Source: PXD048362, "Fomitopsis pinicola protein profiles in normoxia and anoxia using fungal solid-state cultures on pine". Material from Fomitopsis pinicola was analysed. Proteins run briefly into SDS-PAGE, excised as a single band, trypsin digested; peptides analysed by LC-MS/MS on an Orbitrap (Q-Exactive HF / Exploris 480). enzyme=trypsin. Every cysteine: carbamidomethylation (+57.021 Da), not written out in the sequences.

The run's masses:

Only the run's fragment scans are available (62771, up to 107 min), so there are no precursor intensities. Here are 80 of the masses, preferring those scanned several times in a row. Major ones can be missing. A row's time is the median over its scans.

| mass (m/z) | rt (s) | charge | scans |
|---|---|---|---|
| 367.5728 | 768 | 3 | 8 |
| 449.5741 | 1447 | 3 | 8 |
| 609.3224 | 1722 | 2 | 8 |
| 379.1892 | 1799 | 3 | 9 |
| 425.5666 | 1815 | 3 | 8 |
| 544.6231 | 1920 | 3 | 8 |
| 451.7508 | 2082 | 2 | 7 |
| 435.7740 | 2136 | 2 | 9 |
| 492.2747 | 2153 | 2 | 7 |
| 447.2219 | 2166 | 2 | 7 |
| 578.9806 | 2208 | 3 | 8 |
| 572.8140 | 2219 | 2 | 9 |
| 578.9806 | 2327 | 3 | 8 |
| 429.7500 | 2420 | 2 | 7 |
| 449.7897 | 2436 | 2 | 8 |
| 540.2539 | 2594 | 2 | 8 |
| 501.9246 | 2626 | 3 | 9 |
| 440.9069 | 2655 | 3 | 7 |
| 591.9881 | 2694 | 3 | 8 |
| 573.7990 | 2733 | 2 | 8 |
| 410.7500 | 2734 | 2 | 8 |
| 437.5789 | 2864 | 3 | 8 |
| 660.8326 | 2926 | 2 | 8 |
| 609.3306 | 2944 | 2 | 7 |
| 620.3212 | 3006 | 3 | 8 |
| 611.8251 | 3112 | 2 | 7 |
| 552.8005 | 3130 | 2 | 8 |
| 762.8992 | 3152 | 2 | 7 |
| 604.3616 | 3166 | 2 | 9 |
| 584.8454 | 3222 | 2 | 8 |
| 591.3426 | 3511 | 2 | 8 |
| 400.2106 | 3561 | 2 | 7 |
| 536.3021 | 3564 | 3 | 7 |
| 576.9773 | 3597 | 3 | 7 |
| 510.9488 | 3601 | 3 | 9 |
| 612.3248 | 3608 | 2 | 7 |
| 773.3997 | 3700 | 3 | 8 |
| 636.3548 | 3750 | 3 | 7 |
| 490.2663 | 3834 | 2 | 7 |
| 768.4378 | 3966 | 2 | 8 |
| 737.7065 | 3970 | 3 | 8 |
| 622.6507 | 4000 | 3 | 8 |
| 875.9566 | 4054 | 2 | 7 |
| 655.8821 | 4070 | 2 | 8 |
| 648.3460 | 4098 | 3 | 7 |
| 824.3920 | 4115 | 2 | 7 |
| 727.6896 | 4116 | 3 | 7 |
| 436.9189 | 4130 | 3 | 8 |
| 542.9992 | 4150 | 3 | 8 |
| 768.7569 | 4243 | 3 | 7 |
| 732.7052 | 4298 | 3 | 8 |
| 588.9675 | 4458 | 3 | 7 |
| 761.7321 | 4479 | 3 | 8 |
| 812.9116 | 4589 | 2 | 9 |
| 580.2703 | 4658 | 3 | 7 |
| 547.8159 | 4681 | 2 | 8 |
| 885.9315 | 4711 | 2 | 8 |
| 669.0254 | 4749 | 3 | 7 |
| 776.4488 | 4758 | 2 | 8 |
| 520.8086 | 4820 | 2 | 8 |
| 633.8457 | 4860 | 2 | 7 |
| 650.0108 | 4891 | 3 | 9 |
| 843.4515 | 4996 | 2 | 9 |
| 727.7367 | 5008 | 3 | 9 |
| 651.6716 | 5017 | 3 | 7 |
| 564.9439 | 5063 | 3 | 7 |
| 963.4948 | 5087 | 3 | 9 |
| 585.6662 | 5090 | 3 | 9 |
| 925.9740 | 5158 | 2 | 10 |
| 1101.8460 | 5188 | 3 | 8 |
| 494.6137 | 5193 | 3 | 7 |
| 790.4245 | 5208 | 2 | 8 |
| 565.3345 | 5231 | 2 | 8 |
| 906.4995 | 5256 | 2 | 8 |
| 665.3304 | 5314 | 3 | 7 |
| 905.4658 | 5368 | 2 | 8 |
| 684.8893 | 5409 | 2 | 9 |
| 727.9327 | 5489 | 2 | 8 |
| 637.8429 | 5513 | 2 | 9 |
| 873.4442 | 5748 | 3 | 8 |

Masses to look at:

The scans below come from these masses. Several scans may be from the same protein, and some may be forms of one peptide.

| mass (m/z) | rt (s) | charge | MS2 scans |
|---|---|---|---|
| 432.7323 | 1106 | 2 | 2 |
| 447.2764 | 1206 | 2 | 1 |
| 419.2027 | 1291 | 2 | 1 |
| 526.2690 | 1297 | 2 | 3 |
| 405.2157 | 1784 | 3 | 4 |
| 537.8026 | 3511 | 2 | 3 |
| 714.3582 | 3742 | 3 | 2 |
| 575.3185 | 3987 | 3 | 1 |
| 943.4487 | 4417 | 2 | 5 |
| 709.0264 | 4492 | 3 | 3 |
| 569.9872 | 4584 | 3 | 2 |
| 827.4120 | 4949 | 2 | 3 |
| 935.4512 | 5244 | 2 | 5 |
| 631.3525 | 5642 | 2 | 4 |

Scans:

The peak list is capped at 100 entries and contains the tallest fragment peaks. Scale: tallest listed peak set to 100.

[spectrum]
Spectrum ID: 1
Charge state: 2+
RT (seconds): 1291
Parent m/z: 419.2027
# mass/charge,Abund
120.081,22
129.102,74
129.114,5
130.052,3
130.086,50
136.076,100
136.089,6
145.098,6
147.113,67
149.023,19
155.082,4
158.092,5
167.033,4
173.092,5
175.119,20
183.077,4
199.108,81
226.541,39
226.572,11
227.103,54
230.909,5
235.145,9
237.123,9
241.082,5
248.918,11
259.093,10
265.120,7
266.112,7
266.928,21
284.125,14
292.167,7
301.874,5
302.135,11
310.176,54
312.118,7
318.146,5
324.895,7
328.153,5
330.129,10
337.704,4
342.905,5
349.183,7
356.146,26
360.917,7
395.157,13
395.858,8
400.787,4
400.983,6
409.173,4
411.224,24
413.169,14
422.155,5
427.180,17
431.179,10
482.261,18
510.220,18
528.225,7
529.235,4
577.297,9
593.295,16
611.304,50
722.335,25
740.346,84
Best candidate: PEEATYK (confidence 99%)
Ions assigned:
mz,ion
147.11,y_1
310.18,y_2
411.22,y_3
482.26,y_4
611.30,y_5
740.35,y_6
227.10,b_2
356.15,b_3
427.18,b_4
528.23,b_5
129.10,y_1-H2O
130.09,y_1-NH3
292.17,y_2-H2O
593.30,y_5-H2O
722.34,y_6-H2O
409.17,b_4-H2O
510.22,b_5-H2O
199.11,a_2
328.15,a_3
145.10,int. AT-CO
155.08,int. AT-H2O
173.09,int. AT
237.12,int. TY-CO
241.08,int. EE-H2O
259.09,int. EE
265.12,int. TY
284.13,int. EAT-H2O
302.14,int. EAT
312.12,int. EEA-H2O
330.13,int. EEA
431.18,int. EEAT
136.08,immonium Y

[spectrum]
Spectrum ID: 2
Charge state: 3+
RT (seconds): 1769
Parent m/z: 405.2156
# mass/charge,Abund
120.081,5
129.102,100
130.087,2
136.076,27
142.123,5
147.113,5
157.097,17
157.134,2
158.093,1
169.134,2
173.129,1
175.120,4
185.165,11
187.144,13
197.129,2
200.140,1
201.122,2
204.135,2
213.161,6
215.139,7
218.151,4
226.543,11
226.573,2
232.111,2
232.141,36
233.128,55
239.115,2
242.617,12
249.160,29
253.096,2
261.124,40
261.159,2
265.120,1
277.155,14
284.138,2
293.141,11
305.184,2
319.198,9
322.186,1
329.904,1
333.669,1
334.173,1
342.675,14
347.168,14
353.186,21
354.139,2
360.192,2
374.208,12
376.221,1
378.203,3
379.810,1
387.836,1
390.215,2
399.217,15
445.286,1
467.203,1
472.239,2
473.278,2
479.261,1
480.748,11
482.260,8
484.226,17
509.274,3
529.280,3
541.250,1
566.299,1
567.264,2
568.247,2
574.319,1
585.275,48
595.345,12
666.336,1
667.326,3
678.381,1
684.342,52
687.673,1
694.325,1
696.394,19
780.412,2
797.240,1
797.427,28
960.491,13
Best candidate: GVPYIVTHDGR (confidence 99%)
Ions assigned:
mz,ion
175.12,y_1
232.14,y_2
347.17,y_3
484.23,y_4
242.62,y_4 2+
585.28,y_5
293.14,y_5 2+
684.34,y_6
342.68,y_6 2+
797.43,y_7
399.22,y_7 2+
960.49,y_8
480.75,y_8 2+
529.28,y_9 2+
353.19,y_9 3+
157.10,b_2
158.09,y_1-NH3
467.20,y_4-NH3
567.26,y_5-H2O
568.25,y_5-NH3
284.14,y_5-H2O 2+
666.34,y_6-H2O
333.67,y_6-H2O 2+
390.22,y_7-H2O 2+
472.24,y_8-NH3 2+
129.10,a_2
169.13,int. VP-CO
173.13,int. VT-CO
185.17,int. IV-CO
197.13,int. VP
201.12,int. VT
213.16,int. IV
233.13,int. PY-CO
239.12,int. TH
249.16,int. YI-CO
253.10,int. HD
261.12,int. PY
277.16,int. YI
354.14,int. THD
360.19,int. VPY
374.21,int. PYI
376.22,int. YIV
473.28,int. VPYI
136.08,immonium Y
Likely interfering peptide: ITLYTAK, 2+, precursor 405.24. Ions: y_1 147.11, b_2 215.14, y_2 218.15, y_3 319.20, y_4 482.26, y_5 595.35, y_6 696.39

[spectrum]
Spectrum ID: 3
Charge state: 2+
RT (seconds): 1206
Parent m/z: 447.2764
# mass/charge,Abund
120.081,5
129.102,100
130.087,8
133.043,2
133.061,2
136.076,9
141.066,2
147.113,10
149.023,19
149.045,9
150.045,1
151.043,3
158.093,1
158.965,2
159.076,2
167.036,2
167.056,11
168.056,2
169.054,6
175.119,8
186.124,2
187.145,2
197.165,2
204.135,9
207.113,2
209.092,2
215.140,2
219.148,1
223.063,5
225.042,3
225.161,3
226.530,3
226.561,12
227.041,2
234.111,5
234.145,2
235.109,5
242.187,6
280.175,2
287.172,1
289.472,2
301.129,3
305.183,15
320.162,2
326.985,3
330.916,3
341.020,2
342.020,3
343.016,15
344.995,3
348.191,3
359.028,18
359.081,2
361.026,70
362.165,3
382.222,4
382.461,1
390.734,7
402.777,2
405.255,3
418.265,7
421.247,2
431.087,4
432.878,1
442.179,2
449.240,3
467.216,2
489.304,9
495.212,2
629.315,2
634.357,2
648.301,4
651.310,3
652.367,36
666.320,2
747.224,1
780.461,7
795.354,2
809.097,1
Best candidate: LKYALTGK (confidence 99%)
Ions assigned:
mz,ion
147.11,y_1
204.14,y_2
305.18,y_3
418.27,y_4
489.30,y_5
652.37,y_6
780.46,y_7
390.73,y_7 2+
242.19,b_2
405.26,b_3
129.10,y_1-H2O
130.09,y_1-NH3
186.12,y_2-H2O
287.17,y_3-H2O
634.36,y_6-H2O
382.22,y_7-NH3 2+
225.16,b_2-NH3
348.19,int. YAL
449.24,int. YALT
136.08,immonium Y

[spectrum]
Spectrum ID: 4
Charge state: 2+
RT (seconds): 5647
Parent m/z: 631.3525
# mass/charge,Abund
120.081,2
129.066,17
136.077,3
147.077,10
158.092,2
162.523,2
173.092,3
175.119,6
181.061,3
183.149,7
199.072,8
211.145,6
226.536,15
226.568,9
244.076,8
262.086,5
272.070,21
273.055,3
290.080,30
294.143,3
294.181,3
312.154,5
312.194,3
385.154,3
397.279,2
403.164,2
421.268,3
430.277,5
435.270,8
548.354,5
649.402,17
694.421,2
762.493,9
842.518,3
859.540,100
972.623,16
Best candidate: ECLPLTIFLR (confidence 99%)
Ions assigned:
mz,ion
175.12,y_1
435.27,y_3
548.35,y_4
649.40,y_5
762.49,y_6
859.54,y_7
430.28,y_7 2+
972.62,y_8
290.08,b_2
403.16,b_3
158.09,y_1-NH3
842.52,y_7-NH3
421.27,y_7-H2O 2+
272.07,b_2-H2O
385.15,b_3-H2O
262.09,a_2
183.15,int. LP-CO
211.15,int. LP
120.08,immonium F

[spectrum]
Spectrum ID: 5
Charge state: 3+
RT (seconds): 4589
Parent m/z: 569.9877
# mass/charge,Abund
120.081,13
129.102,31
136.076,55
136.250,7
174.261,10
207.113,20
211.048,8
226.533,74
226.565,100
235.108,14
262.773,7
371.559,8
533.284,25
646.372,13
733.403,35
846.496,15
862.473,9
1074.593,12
Best candidate: YALTGKEVLSIVMQR (confidence 90%)
Ions assigned:
mz,ion
533.28,y_4
646.37,y_5
733.40,y_6
846.50,y_7
1074.59,y_9
235.11,b_2
862.47,b_8
207.11,a_2
136.08,immonium Y

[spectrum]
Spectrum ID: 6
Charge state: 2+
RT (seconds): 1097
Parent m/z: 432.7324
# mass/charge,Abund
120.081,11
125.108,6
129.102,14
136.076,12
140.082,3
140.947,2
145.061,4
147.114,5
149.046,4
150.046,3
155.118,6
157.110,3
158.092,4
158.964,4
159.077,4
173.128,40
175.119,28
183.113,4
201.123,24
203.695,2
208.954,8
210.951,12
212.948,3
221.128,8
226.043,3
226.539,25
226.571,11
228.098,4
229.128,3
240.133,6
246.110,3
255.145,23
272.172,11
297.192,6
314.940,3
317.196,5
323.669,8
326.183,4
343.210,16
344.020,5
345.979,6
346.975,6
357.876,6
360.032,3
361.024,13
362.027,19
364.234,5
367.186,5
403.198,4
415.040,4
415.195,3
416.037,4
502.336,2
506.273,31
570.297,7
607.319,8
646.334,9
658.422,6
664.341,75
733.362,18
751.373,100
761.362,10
Best candidate: LSGTYAPR (confidence 99%)
Ions assigned:
mz,ion
175.12,y_1
272.17,y_2
343.21,y_3
506.27,y_4
607.32,y_5
664.34,y_6
751.37,y_7
201.12,b_2
157.11,y_1-H2O
158.09,y_1-NH3
255.15,y_2-NH3
326.18,y_3-NH3
646.33,y_6-H2O
323.67,y_6-H2O 2+
733.36,y_7-H2O
367.19,y_7-H2O 2+
183.11,b_2-H2O
240.13,b_3-H2O
173.13,a_2
145.06,int. SG
159.08,int. GT
228.10,int. SGT-H2O
246.11,int. SGT
136.08,immonium Y

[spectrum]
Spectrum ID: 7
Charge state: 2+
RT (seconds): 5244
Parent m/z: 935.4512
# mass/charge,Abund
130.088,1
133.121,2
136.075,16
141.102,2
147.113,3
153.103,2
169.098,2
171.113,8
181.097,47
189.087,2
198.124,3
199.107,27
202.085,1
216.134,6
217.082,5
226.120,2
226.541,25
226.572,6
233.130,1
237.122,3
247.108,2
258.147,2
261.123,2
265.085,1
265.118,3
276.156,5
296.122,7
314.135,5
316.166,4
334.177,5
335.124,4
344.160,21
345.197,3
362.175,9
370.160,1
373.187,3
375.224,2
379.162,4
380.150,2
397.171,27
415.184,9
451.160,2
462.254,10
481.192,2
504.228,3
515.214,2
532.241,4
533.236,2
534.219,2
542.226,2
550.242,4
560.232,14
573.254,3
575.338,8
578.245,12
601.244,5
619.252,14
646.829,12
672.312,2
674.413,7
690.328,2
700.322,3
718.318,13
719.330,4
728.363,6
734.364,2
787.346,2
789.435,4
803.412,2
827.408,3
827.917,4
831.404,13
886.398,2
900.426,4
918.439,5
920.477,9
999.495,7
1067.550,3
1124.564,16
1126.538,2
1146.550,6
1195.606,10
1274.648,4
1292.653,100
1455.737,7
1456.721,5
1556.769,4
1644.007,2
Best candidate: TDPTYPAGFMDVISVEK (confidence 99%)
Ions assigned:
mz,ion
147.11,y_1
276.16,y_2
375.22,y_3
462.25,y_4
575.34,y_5
674.41,y_6
789.44,y_7
920.48,y_8
1067.55,y_9
1124.56,y_10
1195.61,y_11
1292.65,y_12
646.83,y_12 2+
728.36,y_13 2+
1556.77,y_14
827.41,y_15 2+
217.08,b_2
314.14,b_3
415.18,b_4
578.25,b_5
130.09,y_1-NH3
258.15,y_2-H2O
1274.65,y_12-H2O
296.12,b_3-H2O
397.17,b_4-H2O
560.23,b_5-H2O
189.09,a_2
141.10,int. PA-CO
169.10,int. PA
171.11,int. PT-CO
181.10,int. PT-H2O
199.11,int. PT
226.12,int. PAG
233.13,int. YP-CO
237.12,int. TY-CO
247.11,int. TY-H2O
261.12,int. YP
265.12,int. TY
373.19,int. PAGF
504.23,int. PAGFM
619.25,int. PAGFMD
136.08,immonium Y
827.92,y_15 2+ 13C

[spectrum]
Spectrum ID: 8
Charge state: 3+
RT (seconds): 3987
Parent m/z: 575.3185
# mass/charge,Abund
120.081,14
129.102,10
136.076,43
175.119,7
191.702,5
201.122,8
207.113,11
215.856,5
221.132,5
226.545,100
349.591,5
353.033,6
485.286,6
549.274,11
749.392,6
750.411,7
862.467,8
Compared with scan 5, the neutral mass is about 15.99 Da heavier. Recurring here: scan 5's b_8. Shifted by that mass: that scan's y_4 to 549.27, y_6 to 749.39.
Best candidate: YALTGKEVLSIVM[Oxidation]QR (confidence 90%)
Ions assigned:
mz,ion
175.12,y_1
549.27,y_4
749.39,y_6
862.47,b_8
485.29,y_4-CH4SO
207.11,a_2
136.08,immonium Y

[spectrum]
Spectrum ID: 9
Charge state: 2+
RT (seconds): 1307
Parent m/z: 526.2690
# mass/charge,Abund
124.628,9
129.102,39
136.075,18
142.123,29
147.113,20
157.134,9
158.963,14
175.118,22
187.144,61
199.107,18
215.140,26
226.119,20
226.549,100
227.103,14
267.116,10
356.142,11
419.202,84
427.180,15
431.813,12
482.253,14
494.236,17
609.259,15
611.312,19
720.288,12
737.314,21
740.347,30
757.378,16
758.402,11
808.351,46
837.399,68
Relative to scan 1, this peptide measures about 214.13 Da heavier. The peaks in common include scan 1's y_1, y_5 and y_6.
Best candidate: ITPEEATYK (confidence 99%)
Ions assigned:
mz,ion
147.11,y_1
611.31,y_5
740.35,y_6
837.40,y_7
419.20,y_7 2+
215.14,b_2
129.10,y_1-H2O
187.14,a_2
199.11,int. TP
227.10,int. PE
356.14,int. PEE
427.18,int. PEEA
136.08,immonium Y

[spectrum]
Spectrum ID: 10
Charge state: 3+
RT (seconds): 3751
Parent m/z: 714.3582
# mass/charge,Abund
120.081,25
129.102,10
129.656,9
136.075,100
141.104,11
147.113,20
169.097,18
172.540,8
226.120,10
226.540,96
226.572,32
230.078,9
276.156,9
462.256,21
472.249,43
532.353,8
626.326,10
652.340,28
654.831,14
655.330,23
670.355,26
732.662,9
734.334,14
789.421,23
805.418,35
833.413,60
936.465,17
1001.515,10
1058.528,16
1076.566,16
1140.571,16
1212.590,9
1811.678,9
Compared with scan 7, the neutral mass is about 271.16 Da heavier. The peaks in common include scan 7's y_1, y_2 and y_4.
Best candidate: VRTDPTYPAGFM[Oxidation]DVISVEK (confidence 99%)
Ions assigned:
mz,ion
147.11,y_1
276.16,y_2
462.26,y_4
936.47,y_8
1140.57,y_10
654.83,y_12 2+
472.25,b_4
670.36,b_6
833.41,b_7
1001.52,b_9
1058.53,b_10
734.33,b_13 2+
129.10,y_1-H2O
1076.57,y_10-CH4SO
120.08,b_2-NH3 2+
652.34,b_6-H2O
805.42,a_7
141.10,int. PA-CO
169.10,int. PA
226.12,int. PAG
136.08,immonium Y
655.33,y_12 2+ 13C

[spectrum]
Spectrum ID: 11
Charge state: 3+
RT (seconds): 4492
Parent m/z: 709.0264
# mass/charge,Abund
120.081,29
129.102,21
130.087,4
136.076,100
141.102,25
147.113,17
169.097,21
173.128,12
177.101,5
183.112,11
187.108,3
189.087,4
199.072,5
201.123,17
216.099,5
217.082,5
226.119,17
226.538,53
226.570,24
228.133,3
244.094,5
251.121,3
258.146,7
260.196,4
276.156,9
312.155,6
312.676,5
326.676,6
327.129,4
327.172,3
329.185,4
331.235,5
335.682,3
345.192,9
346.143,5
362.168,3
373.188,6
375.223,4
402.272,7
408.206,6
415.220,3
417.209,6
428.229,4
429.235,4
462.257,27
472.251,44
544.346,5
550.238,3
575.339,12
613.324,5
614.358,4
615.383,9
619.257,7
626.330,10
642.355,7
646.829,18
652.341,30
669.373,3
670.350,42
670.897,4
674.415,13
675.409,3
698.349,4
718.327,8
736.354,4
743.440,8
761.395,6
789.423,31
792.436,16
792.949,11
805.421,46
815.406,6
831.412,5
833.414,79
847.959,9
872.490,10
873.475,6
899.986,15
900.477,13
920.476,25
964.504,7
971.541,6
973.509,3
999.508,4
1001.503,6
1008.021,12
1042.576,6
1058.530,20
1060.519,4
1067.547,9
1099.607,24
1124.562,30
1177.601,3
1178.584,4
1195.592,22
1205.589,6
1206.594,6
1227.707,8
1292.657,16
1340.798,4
Against scan 10, the neutral mass is about 16.00 Da lighter. The peaks in common include that scan's b_4, b_6, b_7, b_9, b_10, y_1, y_2 and y_4. Shifted by that mass, divided by the ion's charge: scan 10's y_8 to 920.48, y_10 to 1124.56, y_12 2+ to 646.83.
Best candidate: VRTDPTYPAGFMDVISVEK (confidence 99%)
Ions assigned:
mz,ion
147.11,y_1
276.16,y_2
375.22,y_3
462.26,y_4
575.34,y_5
674.42,y_6
789.42,y_7
920.48,y_8
1067.55,y_9
1124.56,y_10
1195.59,y_11
1292.66,y_12
646.83,y_12 2+
472.25,b_4
670.35,b_6
335.68,b_6 2+
833.41,b_7
417.21,b_7 2+
1001.50,b_9
1058.53,b_10
1205.59,b_11
129.10,y_1-H2O
130.09,y_1-NH3
258.15,y_2-H2O
1177.60,y_11-H2O
1178.58,y_11-NH3
120.08,b_2-NH3 2+
652.34,b_6-H2O
326.68,b_6-H2O 2+
327.17,b_6-NH3 2+
815.41,b_7-H2O
408.21,b_7-H2O 2+
642.36,a_6
805.42,a_7
973.51,a_9
141.10,int. PA-CO
169.10,int. PA
173.13,int. IS-CO
183.11,int. IS-H2O
187.11,int. SV
189.09,int. TD-CO
199.07,int. TD-H2O
201.12,int. IS
217.08,int. TD
226.12,int. PAG
346.14,int. MDV
362.17,int. PTY
373.19,int. PAGF
415.22,int. DVIS
429.24,int. ISVE
619.26,int. PAGFMD
136.08,immonium Y
1206.59,b_11 13C

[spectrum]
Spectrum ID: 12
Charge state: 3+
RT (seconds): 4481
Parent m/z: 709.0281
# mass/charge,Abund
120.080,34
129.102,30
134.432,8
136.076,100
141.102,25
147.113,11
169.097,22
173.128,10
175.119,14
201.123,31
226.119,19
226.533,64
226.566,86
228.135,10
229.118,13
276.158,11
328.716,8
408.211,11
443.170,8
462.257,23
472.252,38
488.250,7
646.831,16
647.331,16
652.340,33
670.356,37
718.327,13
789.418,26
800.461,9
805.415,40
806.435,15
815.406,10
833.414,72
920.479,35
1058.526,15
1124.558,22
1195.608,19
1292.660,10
Same precursor as scan 11 and at about the same time. Shared peaks include that scan's y_1, y_2, y_4, y_8, y_10, y_11, y_12 and y_12 2+.
Best candidate: VRTDPTYPAGFMDVISVEK (confidence 99%)
Ions assigned:
mz,ion
147.11,y_1
276.16,y_2
462.26,y_4
920.48,y_8
1124.56,y_10
1195.61,y_11
1292.66,y_12
646.83,y_12 2+
472.25,b_4
670.36,b_6
833.41,b_7
1058.53,b_10
129.10,y_1-H2O
120.08,b_2-NH3 2+
652.34,b_6-H2O
815.41,b_7-H2O
408.21,b_7-H2O 2+
141.10,int. PA-CO
169.10,int. PA
173.13,int. IS-CO
201.12,int. IS
226.12,int. PAG
229.12,int. VE
136.08,immonium Y
647.33,y_12 2+ 13C

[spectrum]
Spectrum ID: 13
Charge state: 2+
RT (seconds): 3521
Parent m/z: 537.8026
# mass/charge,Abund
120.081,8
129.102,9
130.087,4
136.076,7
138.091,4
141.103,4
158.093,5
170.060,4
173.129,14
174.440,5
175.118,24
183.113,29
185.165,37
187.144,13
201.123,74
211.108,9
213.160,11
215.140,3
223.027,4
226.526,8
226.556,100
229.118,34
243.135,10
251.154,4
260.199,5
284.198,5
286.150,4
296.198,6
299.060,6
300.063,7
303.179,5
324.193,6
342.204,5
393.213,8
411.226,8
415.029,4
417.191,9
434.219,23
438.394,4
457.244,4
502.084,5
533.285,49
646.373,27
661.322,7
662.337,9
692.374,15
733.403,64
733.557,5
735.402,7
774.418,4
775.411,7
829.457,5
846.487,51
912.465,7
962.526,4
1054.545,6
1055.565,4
Relative to scan 5, the neutral mass is about 633.35 Da lighter. The peaks in common include scan 5's y_4, y_5, y_6 and y_7. Moved by the same mass: scan 5's b_8 to 229.12 (b_2 here).
Best candidate: EVLSIVMQR (confidence 99%)
Ions assigned:
mz,ion
175.12,y_1
303.18,y_2
434.22,y_3
533.29,y_4
646.37,y_5
733.40,y_6
846.49,y_7
229.12,b_2
342.20,b_3
158.09,y_1-NH3
286.15,y_2-NH3
417.19,y_3-NH3
829.46,y_7-NH3
211.11,b_2-H2O
324.19,b_3-H2O
411.23,b_4-H2O
201.12,a_2
185.17,int. VL-CO
213.16,int. VL

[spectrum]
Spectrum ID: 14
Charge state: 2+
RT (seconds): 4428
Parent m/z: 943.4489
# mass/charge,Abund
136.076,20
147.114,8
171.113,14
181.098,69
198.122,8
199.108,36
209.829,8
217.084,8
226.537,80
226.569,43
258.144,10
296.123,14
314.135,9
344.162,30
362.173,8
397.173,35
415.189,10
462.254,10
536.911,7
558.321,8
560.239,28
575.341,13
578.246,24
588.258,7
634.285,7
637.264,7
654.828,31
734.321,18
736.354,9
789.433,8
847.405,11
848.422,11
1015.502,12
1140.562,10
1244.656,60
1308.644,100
Against scan 7, the neutral mass is about 16.00 Da heavier. Shared peaks include that scan's b_2, b_3, b_4, b_5, y_1, y_4, y_5 and y_7. Shifted by that mass, divided by the ion's charge: scan 7's y_10 to 1140.56, y_12 to 1308.64, y_12 2+ to 654.83, y_13 2+ to 736.35.
Best candidate: TDPTYPAGFM[Oxidation]DVISVEK (confidence 99%)
Ions assigned:
mz,ion
147.11,y_1
462.25,y_4
575.34,y_5
789.43,y_7
1140.56,y_10
1308.64,y_12
654.83,y_12 2+
736.35,y_13 2+
217.08,b_2
314.14,b_3
415.19,b_4
578.25,b_5
258.14,y_2-H2O
558.32,y_5-NH3
1244.66,y_12-CH4SO
296.12,b_3-H2O
397.17,b_4-H2O
560.24,b_5-H2O
171.11,int. PT-CO
181.10,int. PT-H2O
199.11,int. PT
344.16,int. PTY-H2O
362.17,int. PTY
136.08,immonium Y

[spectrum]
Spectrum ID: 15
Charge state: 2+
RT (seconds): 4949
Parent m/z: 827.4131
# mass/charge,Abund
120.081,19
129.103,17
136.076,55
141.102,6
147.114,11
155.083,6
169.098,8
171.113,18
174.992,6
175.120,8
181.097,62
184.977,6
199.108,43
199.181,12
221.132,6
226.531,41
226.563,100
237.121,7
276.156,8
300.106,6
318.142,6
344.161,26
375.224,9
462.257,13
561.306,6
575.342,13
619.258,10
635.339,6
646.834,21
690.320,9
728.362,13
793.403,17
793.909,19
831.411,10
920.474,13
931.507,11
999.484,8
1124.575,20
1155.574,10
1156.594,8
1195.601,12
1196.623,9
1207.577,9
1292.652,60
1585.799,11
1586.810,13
Against scan 7, the neutral mass is about 216.08 Da lighter. Shared peaks include that scan's y_4, y_5, y_8, y_10, y_11, y_12, y_12 2+ and y_13 2+. Shifted by that mass: scan 7's b_4 to 199.11 (b_2 here).
Best candidate: PTYPAGFMDVISVEK (confidence 99%)
Ions assigned:
mz,ion
147.11,y_1
276.16,y_2
375.22,y_3
462.26,y_4
575.34,y_5
920.47,y_8
1124.58,y_10
1195.60,y_11
1292.65,y_12
646.83,y_12 2+
728.36,y_13 2+
199.11,b_2
129.10,y_1-H2O
181.10,b_2-H2O
344.16,b_3-H2O
171.11,a_2
141.10,int. PA-CO
169.10,int. PA
619.26,int. PAGFMD
120.08,immonium F
136.08,immonium Y

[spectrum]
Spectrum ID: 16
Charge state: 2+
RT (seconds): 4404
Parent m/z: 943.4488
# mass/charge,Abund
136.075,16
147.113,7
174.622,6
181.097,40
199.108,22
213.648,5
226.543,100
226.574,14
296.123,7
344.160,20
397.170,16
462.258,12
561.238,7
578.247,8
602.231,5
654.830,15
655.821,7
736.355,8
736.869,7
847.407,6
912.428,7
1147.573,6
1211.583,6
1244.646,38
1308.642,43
Same precursor as scan 14 and at about the same time. Recurring here: scan 14's b_5, y_1, y_4, y_12, y_12 2+ and y_13 2+.
Best candidate: TDPTYPAGFM[Oxidation]DVISVEK (confidence 90%)
Ions assigned:
mz,ion
147.11,y_1
462.26,y_4
1211.58,y_11
1308.64,y_12
654.83,y_12 2+
736.36,y_13 2+
578.25,b_5
1244.65,y_12-CH4SO
296.12,b_3-H2O
397.17,b_4-H2O
136.08,immonium Y

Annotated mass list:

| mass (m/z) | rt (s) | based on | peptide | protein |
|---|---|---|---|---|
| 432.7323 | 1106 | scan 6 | LSGTYAPR | 40S ribosomal protein S4 (S8EEK6) |
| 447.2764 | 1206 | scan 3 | LKYALTGK | 40S ribosomal protein S4 (S8EEK6) |
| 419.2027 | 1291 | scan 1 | PEEATYK | 40S ribosomal protein S4 (S8EEK6) |
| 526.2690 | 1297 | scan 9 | ITPEEATYK | 40S ribosomal protein S4 (S8EEK6) |
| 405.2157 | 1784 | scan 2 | GVPYIVTHDGR | 40S ribosomal protein S4 (S8EEK6) |
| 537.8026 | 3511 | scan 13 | EVLSIVMQR | 40S ribosomal protein S4 (S8EEK6) |
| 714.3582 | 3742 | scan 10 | VRTDPTYPAGFM[Oxidation]DVISVEK | 40S ribosomal protein S4 (S8EEK6) |
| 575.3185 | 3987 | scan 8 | YALTGKEVLSIVM[Oxidation]QR | 40S ribosomal protein S4 (S8EEK6) |
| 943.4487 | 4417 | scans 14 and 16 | TDPTYPAGFM[Oxidation]DVISVEK | 40S ribosomal protein S4 (S8EEK6) |
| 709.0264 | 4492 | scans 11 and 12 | VRTDPTYPAGFMDVISVEK | 40S ribosomal protein S4 (S8EEK6) |
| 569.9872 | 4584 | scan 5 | YALTGKEVLSIVMQR | 40S ribosomal protein S4 (S8EEK6) |
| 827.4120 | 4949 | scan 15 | PTYPAGFMDVISVEK | 40S ribosomal protein S4 (S8EEK6) |
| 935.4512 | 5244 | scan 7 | TDPTYPAGFMDVISVEK | 40S ribosomal protein S4 (S8EEK6) |
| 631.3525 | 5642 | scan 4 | ECLPLTIFLR | 40S ribosomal protein S4 (S8EEK6) |

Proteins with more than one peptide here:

- Scans 1, 2, 3, 4, 5, 6, 7, 8, 9, 10, 11, 12, 13, 14, 15 and 16: 11 peptides of 40S ribosomal protein S4 (FOMPIDRAFT_1022605, S8EEK6, Fomitopsis schrenkii). These scans cover residues 5-12, 22-31, 34-50, 58-76, 96-104 and 117-127 of its 245 residues.